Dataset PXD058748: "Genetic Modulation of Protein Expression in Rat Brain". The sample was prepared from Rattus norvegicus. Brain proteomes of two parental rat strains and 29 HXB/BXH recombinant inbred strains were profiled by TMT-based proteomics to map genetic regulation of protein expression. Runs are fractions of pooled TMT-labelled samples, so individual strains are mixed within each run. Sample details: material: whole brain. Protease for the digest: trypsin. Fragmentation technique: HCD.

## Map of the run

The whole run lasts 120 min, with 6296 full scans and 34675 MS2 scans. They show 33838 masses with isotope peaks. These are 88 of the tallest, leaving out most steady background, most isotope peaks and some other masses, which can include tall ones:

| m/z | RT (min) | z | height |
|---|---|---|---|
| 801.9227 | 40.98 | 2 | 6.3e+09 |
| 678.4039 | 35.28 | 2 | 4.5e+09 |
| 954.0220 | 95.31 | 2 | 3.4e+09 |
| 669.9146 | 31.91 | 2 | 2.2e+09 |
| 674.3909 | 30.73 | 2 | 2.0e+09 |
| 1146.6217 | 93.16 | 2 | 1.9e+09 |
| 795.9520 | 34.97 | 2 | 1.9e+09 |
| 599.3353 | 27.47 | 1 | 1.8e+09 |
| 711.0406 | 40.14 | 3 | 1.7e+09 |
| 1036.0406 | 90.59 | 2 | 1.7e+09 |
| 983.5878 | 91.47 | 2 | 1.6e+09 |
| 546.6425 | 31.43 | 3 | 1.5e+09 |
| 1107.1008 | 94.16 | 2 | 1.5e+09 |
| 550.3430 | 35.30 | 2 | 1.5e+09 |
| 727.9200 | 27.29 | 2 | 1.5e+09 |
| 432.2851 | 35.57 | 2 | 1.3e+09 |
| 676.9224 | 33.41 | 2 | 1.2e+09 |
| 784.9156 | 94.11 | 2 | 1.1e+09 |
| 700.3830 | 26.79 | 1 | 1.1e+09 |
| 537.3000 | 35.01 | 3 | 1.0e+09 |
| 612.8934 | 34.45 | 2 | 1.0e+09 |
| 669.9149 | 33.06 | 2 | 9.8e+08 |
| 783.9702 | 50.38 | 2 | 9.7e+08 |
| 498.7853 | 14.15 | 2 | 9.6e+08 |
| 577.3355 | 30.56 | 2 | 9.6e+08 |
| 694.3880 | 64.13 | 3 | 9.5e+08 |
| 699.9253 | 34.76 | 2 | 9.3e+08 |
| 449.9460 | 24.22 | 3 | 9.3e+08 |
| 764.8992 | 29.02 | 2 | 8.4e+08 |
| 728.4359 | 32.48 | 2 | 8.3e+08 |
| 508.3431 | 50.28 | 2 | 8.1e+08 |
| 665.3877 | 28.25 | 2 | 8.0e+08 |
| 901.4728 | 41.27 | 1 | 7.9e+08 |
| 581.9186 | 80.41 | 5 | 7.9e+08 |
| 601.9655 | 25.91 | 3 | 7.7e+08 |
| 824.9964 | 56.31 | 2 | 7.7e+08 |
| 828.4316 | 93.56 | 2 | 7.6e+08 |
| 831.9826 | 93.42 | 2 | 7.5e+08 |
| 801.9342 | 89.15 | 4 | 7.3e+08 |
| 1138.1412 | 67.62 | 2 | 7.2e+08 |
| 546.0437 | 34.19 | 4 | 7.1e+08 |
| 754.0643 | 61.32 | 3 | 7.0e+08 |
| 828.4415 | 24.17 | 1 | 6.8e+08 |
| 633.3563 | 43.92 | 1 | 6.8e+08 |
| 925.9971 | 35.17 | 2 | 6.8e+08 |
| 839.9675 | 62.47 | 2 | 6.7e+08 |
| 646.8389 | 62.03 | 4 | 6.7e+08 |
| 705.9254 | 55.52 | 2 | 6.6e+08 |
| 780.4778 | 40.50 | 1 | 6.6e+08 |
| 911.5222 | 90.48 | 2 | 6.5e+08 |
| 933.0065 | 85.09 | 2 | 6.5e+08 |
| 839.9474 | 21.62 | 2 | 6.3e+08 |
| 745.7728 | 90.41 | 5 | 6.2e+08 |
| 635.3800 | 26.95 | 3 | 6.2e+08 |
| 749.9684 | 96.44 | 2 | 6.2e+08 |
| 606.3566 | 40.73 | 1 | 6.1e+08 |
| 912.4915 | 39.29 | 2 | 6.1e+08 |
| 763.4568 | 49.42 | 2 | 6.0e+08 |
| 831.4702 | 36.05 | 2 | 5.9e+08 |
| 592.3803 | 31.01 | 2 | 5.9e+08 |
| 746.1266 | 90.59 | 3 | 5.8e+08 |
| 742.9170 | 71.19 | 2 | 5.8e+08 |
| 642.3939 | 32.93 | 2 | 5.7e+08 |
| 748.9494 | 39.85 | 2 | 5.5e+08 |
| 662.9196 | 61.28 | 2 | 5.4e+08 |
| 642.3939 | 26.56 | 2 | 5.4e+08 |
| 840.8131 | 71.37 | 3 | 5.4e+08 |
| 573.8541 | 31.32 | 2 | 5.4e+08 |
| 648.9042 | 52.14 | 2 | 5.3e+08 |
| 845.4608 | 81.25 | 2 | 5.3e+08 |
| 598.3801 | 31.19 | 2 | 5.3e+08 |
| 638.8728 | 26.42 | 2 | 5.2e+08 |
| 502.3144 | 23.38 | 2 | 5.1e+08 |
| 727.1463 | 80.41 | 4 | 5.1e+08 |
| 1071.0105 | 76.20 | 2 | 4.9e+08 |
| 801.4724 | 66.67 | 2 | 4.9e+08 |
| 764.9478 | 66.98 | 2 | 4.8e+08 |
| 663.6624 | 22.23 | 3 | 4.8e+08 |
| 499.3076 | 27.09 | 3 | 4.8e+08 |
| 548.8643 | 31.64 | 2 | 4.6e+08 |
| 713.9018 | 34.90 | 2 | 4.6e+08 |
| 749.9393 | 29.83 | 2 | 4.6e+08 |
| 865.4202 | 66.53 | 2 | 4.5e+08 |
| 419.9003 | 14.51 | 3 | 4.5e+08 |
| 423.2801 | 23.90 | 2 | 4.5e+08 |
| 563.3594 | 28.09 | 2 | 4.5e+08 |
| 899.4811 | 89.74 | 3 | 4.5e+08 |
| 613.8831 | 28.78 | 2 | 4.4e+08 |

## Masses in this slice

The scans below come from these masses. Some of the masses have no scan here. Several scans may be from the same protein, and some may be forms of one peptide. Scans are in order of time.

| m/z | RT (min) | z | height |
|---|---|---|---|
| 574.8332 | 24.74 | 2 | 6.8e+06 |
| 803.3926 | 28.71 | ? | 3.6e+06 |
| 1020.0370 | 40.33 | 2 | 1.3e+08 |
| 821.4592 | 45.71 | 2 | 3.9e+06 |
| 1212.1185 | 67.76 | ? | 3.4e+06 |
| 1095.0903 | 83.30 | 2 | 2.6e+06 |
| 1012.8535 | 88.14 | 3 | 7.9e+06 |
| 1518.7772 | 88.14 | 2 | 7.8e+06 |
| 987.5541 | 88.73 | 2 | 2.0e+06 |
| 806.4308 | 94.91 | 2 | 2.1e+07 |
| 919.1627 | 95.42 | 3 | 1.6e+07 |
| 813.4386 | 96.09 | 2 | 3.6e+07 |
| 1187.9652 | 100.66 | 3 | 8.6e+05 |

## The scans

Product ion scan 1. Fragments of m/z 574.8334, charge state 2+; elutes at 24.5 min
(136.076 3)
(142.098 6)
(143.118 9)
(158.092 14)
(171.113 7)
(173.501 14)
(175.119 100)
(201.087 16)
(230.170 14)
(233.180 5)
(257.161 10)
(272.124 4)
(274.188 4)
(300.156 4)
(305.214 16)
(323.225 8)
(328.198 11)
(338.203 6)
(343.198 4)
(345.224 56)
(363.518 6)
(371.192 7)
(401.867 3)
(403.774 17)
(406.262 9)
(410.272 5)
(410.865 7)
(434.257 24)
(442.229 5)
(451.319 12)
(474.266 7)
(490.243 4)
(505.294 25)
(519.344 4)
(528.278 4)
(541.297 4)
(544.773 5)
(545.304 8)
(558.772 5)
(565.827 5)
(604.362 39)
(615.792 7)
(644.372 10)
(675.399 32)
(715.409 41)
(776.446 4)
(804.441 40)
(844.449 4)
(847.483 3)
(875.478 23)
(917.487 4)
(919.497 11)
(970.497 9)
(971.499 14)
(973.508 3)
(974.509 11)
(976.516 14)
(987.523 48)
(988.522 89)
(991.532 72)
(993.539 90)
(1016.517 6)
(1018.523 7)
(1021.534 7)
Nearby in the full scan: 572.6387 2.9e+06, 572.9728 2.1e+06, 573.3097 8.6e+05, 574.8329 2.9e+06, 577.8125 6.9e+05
Candidate: (+304.21)-EAVAEAVR
Confidence: 0.99
Annotation:
mz,ion
143.118,int. AV-CO
158.092,y1-NH3
171.113,int. AV
175.119,y1
201.087,int. AE
257.161,y2-NH3
272.124,int. AEA
274.188,y2
300.156,int. VAE
305.214,tag ion
328.198,y3-NH3
345.224,y3
371.192,int. AVAE
406.262,a1
434.257,b1
474.266,y4
505.294,b2
528.278,y5-NH3
545.304,y5
565.827,precursor-H2O++
604.362,b3
644.372,y6
675.399,b4
715.409,y7
776.446,a5
804.441,b5
847.483,a6
875.478,b6

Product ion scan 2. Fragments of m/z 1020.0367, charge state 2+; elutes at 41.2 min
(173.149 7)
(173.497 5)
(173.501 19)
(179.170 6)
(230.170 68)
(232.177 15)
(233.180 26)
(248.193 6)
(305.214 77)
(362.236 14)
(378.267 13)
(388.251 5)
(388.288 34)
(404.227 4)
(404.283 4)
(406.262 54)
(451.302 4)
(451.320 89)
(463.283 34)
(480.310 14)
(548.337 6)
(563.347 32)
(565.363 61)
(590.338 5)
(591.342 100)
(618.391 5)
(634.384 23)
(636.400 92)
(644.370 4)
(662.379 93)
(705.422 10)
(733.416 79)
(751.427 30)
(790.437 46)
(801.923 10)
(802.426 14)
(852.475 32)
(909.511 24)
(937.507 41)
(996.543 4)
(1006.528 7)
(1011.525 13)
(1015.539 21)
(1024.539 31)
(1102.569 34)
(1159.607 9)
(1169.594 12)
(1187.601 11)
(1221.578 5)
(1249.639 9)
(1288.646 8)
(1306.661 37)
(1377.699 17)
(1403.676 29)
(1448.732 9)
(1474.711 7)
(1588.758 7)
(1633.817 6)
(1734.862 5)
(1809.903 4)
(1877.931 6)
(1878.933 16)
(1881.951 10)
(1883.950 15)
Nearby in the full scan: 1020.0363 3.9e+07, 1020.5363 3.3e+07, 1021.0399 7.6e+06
Candidate: (+304.21)-TGQAAGFSYTDANK(+304.21)
Confidence: 0.99
Annotation:
mz,ion
305.214,tag ion
378.267,a1
406.262,b1
451.320,y1
463.283,b2
548.337,y2-NH3
563.347,a3
565.363,y2
591.342,b3
618.391,y3-H2O
634.384,a4
636.400,y3
644.370,b4-H2O
662.379,b4
705.422,a5
733.416,b5
751.427,y4
790.437,b6
852.475,y5
909.511,a7
937.507,b7
996.543,a8
1006.528,b8-H2O
1011.525,precursor-NH3++
1015.539,y6
1024.539,b8
1102.569,y7
1159.607,a9
1169.594,b9-H2O
1187.601,b9
1249.639,y8
1288.646,b10
1306.661,y9
1377.699,y10
1403.676,b11
1448.732,y11
1474.711,b12
1588.758,b13
1633.817,y13

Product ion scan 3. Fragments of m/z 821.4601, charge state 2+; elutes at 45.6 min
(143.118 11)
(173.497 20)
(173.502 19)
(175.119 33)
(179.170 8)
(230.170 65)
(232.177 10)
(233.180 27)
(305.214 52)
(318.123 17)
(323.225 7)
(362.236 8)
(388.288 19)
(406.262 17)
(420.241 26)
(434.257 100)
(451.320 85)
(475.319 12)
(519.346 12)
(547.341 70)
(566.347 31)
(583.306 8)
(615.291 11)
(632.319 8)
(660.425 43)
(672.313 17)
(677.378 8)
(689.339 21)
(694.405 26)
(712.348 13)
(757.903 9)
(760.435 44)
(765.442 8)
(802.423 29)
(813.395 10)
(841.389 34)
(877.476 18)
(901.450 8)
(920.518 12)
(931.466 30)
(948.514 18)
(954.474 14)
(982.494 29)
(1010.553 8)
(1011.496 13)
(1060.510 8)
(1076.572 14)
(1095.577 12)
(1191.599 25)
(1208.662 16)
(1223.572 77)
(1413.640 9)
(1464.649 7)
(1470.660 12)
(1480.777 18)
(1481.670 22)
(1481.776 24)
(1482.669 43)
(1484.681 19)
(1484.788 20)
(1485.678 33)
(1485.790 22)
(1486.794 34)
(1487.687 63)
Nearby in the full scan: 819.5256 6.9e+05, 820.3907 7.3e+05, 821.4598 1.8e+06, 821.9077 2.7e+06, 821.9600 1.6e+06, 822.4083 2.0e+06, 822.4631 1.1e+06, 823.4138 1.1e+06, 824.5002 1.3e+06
Candidate: (+304.21)-ELLC(+57.02)GAQDK(+304.21)
Confidence: 0.99
Annotation:
mz,ion
305.214,tag ion
406.262,a1
434.257,b1
451.320,y1
519.346,a2
547.341,b2
566.347,y2
660.425,b3
677.378,y3-NH3
694.405,y3
765.442,y4
877.476,b5
920.518,a6
948.514,b6
982.494,y6
1076.572,b7
1095.577,y7
1191.599,b8
1208.662,y8
Likely interfering peptide: (+304.21)-DYEEIGPSIC(+57.02)R, charge 2, m/z 821.91; its peaks: y1 175.119, b2 583.306, y5 632.319, y6 689.339, b3 712.348, y7 802.423, b4 841.389, y8 931.466, b5 954.474, b6 1011.496, y9 1060.510, y10 1223.572

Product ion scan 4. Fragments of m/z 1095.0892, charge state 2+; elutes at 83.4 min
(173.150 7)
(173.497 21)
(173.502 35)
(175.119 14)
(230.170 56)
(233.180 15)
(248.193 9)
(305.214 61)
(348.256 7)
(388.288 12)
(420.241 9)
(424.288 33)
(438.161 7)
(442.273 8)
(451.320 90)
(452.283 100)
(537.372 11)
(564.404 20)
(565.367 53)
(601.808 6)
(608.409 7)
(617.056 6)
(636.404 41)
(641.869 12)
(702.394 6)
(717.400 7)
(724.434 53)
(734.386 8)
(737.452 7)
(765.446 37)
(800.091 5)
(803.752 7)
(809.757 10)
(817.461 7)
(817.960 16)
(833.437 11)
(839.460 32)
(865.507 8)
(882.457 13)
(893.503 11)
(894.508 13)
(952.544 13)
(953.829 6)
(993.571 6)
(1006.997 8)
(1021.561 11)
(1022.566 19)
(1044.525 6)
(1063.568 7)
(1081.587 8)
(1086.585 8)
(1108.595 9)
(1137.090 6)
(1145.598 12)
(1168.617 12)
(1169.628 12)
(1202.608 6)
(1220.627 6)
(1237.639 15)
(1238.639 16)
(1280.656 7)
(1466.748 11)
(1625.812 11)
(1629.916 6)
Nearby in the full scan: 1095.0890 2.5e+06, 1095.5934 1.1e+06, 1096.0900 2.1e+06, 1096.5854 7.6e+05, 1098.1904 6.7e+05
Candidate: (+304.21)-FLAEQQSEIDC(+57.02)LK(+304.21)
Confidence: 0.99
Annotation:
mz,ion
305.214,tag ion
424.288,a1
451.320,y1
452.283,b1
537.372,a2
564.404,y2
565.367,b2
608.409,a3
636.404,b3
724.434,y3
737.452,a4
765.446,b4
839.460,y4
865.507,a5
893.503,b5
952.544,y5
993.571,a6
1021.561,b6
1063.568,y6-H2O
1081.587,y6
1086.585,precursor-NH3++
1108.595,b7
1168.617,y7
1169.628,y7 iso1
1237.639,b8
1238.639,b8 iso1

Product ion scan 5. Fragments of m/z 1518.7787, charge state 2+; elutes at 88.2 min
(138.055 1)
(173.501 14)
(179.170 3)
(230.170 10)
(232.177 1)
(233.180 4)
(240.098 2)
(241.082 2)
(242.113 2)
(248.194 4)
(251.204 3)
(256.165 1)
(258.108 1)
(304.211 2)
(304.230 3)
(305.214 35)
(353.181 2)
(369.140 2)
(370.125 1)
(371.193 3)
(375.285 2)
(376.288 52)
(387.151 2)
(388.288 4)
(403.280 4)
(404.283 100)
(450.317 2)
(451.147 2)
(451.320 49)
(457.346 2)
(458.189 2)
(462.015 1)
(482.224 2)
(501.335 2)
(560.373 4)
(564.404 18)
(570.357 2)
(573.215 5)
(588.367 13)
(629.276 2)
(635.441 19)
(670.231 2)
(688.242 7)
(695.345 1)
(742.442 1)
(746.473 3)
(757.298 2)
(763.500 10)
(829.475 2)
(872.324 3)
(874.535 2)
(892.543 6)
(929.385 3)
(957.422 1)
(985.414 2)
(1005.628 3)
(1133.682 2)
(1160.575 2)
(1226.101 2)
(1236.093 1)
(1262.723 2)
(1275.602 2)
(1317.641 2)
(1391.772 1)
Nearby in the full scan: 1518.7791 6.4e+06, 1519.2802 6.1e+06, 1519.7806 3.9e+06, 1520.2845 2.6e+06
Candidate: (+304.21)-VPSPGSSEDDLQEEEQLEQAIK(+304.21)
Confidence: 0.99
Annotation:
mz,ion
240.098,int. QE-H2O
242.113,int. SPG
258.108,int. QE
305.214,tag ion
353.181,int. LQE-H2O
369.140,int. QEE-H2O
371.193,int. LQE
376.288,a1
387.151,int. QEE
404.283,b1
451.320,y1
458.189,int. PGSSE
501.335,b2
560.373,a3
564.404,y2
570.357,b3-H2O
573.215,int. PGSSED
588.367,b3
635.441,y3
742.442,b5
746.473,y4-NH3
763.500,y4
829.475,b6
874.535,y5-H2O
892.543,y5
1005.628,y6
1133.682,y7
1160.575,b9
1262.723,y8
1275.602,b10
1391.772,y9

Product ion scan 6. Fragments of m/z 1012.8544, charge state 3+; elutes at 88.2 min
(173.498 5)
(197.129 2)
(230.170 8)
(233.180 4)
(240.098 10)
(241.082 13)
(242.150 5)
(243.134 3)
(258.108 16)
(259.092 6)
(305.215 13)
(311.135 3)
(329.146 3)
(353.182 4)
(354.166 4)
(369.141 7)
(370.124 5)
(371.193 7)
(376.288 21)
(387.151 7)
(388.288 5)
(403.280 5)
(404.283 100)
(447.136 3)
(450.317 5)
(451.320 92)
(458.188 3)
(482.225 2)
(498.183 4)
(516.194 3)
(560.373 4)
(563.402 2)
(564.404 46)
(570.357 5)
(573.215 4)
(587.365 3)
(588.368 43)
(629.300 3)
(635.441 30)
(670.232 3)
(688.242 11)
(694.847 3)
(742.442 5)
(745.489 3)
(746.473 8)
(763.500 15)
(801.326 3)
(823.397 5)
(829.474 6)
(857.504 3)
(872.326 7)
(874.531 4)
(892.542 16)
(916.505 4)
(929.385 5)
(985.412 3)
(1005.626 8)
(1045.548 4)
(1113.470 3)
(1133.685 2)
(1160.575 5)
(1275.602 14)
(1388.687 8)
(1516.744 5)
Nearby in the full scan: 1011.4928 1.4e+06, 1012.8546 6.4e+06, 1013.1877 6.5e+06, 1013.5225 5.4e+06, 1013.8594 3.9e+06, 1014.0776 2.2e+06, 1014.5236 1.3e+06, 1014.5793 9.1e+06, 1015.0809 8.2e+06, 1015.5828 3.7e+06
Same neutral mass as scan 5, in a different charge state and at about the same time. The peaks in common include that scan's b10, y1, y2, y3, y4, y5, y6 and y7.
Candidate: (+304.21)-VPSPGSSEDDLQEEEQLEQAIK(+304.21)
Confidence: 0.99
Annotation:
mz,ion
240.098,int. QE-H2O
241.082,int. EE-H2O
242.150,int. LQ
243.134,int. LE
258.108,int. QE
259.092,int. EE
305.215,tag ion
311.135,int. EQA-H2O
329.146,int. EQA
353.182,int. LQE-H2O
369.141,int. QEE-H2O
371.193,int. LQE
376.288,a1
387.151,int. QEE
404.283,b1
447.136,int. SEDD
451.320,y1
458.188,int. PGSSE
516.194,int. QEEE
560.373,a3
564.404,y2
570.357,b3-H2O
573.215,int. PGSSED
588.368,b3
635.441,y3
742.442,b5
745.489,y4-H2O
746.473,y4-NH3
763.500,y4
829.474,b6
874.531,y5-H2O
892.542,y5
916.505,b7
1005.626,y6
1045.548,b8
1133.685,y7
1160.575,b9
1275.602,b10
1388.687,b11
1516.744,b12

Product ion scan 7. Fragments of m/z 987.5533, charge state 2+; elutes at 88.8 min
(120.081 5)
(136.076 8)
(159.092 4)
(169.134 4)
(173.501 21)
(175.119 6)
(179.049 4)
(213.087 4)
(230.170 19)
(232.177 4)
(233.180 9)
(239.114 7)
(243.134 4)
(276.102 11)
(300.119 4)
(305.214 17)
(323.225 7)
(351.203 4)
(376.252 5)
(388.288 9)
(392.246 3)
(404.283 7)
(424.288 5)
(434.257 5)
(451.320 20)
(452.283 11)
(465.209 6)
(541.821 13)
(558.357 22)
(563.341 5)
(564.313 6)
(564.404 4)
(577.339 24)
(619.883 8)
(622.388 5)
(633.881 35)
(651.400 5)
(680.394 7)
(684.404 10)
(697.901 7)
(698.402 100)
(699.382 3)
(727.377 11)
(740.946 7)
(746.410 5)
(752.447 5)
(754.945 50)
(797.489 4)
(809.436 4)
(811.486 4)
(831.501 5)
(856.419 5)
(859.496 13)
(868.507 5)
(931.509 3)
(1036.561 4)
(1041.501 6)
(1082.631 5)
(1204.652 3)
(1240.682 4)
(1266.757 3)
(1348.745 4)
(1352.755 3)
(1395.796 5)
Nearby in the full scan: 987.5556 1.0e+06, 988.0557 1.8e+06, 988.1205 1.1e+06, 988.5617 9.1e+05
Candidate: (+304.21)-FIDEINSVTAEK(+304.21)
Confidence: 0.90
Annotation:
mz,ion
120.081,immonium F
305.214,tag ion
424.288,a1
451.320,y1
452.283,b1
563.341,y2-NH3
651.400,y3
680.394,b3
752.447,y4
809.436,b4
1036.561,b6
1204.652,b8-H2O

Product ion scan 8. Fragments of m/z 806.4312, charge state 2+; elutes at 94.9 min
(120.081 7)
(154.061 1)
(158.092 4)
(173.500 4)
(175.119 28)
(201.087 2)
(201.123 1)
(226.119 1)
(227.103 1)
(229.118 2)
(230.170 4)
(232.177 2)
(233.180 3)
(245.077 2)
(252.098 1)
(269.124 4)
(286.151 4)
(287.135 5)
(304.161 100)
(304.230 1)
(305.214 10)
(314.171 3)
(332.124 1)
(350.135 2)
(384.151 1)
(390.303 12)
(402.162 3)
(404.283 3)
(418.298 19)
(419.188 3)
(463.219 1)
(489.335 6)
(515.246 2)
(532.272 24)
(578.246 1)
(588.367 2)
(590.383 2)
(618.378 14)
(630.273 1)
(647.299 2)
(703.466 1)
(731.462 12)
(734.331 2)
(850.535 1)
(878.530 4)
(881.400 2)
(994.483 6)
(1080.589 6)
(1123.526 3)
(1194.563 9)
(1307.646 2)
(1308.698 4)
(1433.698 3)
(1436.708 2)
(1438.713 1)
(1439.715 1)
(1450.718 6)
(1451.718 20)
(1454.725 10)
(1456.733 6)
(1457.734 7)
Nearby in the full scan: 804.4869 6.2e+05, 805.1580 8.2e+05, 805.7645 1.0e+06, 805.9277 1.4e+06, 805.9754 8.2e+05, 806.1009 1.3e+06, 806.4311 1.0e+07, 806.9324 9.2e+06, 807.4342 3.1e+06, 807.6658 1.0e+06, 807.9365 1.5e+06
Candidate: (+304.21)-IAELFSDLDER
Confidence: 0.99
Annotation:
mz,ion
120.081,immonium F
158.092,y1-NH3
175.119,y1
201.087,int. AE
201.123,int. DL-CO
229.118,int. DL
245.077,int. DE
286.151,y2-H2O
287.135,y2-NH3
304.161,y2
305.214,tag ion
314.171,int. AEL
332.124,int. FSD-H2O
350.135,int. FSD
390.303,a1
402.162,y3-NH3
418.298,b1
419.188,y3
463.219,int. LFSD
489.335,b2
515.246,y4-NH3
532.272,y4
590.383,a3
618.378,b3
630.273,y5-NH3
647.299,y5
703.466,a4
731.462,b4
734.331,y6
850.535,a5
878.530,b5
881.400,y7
994.483,y8
1080.589,b7
1123.526,y9
1194.563,y10
1308.698,b9

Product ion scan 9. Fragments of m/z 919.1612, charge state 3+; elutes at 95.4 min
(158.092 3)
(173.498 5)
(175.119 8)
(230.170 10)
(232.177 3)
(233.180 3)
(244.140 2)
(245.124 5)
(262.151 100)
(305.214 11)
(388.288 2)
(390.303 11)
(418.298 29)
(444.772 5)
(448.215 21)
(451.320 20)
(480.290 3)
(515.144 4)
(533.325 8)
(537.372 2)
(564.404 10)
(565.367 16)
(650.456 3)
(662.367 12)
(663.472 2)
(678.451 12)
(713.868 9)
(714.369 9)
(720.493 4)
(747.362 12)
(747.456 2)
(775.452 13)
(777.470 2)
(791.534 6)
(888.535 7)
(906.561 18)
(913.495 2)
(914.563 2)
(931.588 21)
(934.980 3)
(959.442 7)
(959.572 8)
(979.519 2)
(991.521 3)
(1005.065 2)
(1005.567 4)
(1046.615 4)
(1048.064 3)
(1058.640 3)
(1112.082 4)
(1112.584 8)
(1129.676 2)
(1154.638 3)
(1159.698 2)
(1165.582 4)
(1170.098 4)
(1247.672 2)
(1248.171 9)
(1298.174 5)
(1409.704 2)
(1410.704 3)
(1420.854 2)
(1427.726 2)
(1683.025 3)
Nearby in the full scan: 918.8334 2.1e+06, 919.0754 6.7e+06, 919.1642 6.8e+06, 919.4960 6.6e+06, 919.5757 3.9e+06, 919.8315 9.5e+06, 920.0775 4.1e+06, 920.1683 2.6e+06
Candidate: (+304.21)-LDEILAVAAEPTLRPDIADADSR
Confidence: 0.99
Annotation:
mz,ion
158.092,y1-NH3
175.119,y1
244.140,y2-H2O
245.124,y2-NH3
262.151,y2
305.214,tag ion
390.303,a1
418.298,b1
448.215,y4
533.325,b2
662.367,b3
713.868,y13++
714.369,y13++ iso1
747.362,y7
747.456,a4
775.452,b4
888.535,b5
913.495,precursor-NH3+++
959.442,y9
959.572,b6
1005.065,b16++
1005.567,b16++ iso1
1058.640,b7
1112.082,y21++
1112.584,y21++ iso1
1129.676,b8
1154.638,b19++
1247.672,b21++
1409.704,y13-NH3
1410.704,y13-NH3 iso1

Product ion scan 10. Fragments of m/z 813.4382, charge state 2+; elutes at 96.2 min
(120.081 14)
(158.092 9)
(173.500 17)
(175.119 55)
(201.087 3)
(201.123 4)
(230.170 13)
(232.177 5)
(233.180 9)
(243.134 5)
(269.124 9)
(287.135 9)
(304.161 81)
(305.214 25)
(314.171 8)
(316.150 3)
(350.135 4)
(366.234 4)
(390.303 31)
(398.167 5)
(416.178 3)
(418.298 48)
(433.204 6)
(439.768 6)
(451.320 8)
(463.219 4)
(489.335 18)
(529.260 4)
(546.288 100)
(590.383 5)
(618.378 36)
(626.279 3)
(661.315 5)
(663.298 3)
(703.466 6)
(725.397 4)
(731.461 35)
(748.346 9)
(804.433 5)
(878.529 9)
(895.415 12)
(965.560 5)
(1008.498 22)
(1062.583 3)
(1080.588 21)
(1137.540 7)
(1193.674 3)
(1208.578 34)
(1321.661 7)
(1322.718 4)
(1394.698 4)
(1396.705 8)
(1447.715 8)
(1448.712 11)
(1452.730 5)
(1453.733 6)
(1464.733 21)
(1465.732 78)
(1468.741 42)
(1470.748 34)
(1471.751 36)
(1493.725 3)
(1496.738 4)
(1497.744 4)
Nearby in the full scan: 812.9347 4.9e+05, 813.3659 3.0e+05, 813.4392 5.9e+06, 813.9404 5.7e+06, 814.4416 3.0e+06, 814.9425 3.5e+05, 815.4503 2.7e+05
Candidate: (+304.21)-IAELFSDLEER
Confidence: 0.99
Annotation:
mz,ion
120.081,immonium F
158.092,y1-NH3
175.119,y1
201.087,int. AE
243.134,int. EL
287.135,y2-NH3
304.161,y2
305.214,tag ion
314.171,int. AEL
316.150,int. SDL
350.135,int. FSD
390.303,a1
416.178,y3-NH3
418.298,b1
433.204,y3
463.219,int. LFSD
489.335,b2
529.260,y4-NH3
546.288,y4
590.383,a3
618.378,b3
661.315,y5
703.466,a4
731.461,b4
748.346,y6
804.433,precursor-H2O++
878.529,b5
895.415,y7
965.560,b6
1008.498,y8
1062.583,b7-H2O
1080.588,b7
1137.540,y9
1193.674,b8
1208.578,y10
1322.718,b9

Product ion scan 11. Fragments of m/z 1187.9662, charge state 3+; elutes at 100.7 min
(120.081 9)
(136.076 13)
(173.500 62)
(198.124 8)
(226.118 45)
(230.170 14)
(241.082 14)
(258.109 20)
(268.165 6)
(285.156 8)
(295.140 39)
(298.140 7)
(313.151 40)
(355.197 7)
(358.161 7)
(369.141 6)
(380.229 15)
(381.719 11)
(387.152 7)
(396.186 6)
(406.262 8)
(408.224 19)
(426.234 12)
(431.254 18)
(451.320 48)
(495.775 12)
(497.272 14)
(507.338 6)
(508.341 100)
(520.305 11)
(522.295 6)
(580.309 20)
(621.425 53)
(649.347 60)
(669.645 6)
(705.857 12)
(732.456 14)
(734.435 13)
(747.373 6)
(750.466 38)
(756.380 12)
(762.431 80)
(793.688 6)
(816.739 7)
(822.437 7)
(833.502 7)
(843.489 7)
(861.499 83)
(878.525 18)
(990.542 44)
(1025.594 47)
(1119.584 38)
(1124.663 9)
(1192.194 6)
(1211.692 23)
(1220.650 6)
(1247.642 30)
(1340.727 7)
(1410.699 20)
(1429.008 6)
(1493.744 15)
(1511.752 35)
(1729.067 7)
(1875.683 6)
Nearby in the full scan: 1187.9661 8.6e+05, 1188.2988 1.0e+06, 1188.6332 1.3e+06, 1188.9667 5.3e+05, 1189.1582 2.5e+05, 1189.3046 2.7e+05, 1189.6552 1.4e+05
Candidate: (+304.21)-TNEIVEEQYTPQSLATLESVFQELGK(+304.21)
Confidence: 0.99
Annotation:
mz,ion
120.081,immonium F
136.076,immonium Y
198.124,int. PQ-CO
226.118,int. PQ
258.109,int. EQ
295.140,int. PQS-H2O
313.151,int. PQS
358.161,int. VEE
369.141,int. EEQ-H2O
387.152,int. EEQ
406.262,b1
426.234,int. PQSL
431.254,y5-NH3++
451.320,y1
497.272,int. PQSLA
508.341,y2
520.305,b2
621.425,y3
649.347,b3
732.456,y4-H2O
734.435,a4
750.466,y4
762.431,b4
833.502,a5
843.489,b5-H2O
861.499,b5
878.525,y5
990.542,b6
1025.594,y6
1119.584,b7
1124.663,y7
1211.692,y8
1247.642,b8
1340.727,y9
1410.699,b9
1493.744,b10-H2O
1511.752,b10

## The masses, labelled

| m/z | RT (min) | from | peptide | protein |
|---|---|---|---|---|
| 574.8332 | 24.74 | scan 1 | (+304.21)-EAVAEAVR | Sars2 |
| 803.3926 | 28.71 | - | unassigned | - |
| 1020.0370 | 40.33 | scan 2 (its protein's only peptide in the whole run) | (+304.21)-TGQAAGFSYTDANK(+304.21) | Cycs (rests on one peptide) |
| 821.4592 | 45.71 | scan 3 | (+304.21)-ELLC(+57.02)GAQDK(+304.21) | Cab39l |
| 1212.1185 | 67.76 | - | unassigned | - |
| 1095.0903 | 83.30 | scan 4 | (+304.21)-FLAEQQSEIDC(+57.02)LK(+304.21) | Tpr |
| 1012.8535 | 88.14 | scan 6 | (+304.21)-VPSPGSSEDDLQEEEQLEQAIK(+304.21) | Scg2 |
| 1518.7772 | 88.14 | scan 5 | (+304.21)-VPSPGSSEDDLQEEEQLEQAIK(+304.21) | Scg2 |
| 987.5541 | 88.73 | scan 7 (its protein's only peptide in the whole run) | (+304.21)-FIDEINSVTAEK(+304.21) | Ulk2 (rests on one peptide) |
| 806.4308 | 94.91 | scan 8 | (+304.21)-IAELFSDLDER | a variant or close relative of Serpina3l |
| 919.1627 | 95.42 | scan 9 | (+304.21)-LDEILAVAAEPTLRPDIADADSR | Shank3 |
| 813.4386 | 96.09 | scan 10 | (+304.21)-IAELFSDLEER | Serpina3l |
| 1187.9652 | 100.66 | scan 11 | (+304.21)-TNEIVEEQYTPQSLATLESVFQELGK(+304.21) | Scg2 |

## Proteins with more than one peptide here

- Scans 5, 6 and 11: 2 peptides of Secretogranin-2 (Scg2, P10362). These scans cover residues 184-209 and 529-550 of its 619 residues.
- Scans 8 and 10: 2 peptides of Serpin family A member 3N (Serpina3l, A0A0G2JYK0) or of its close relatives.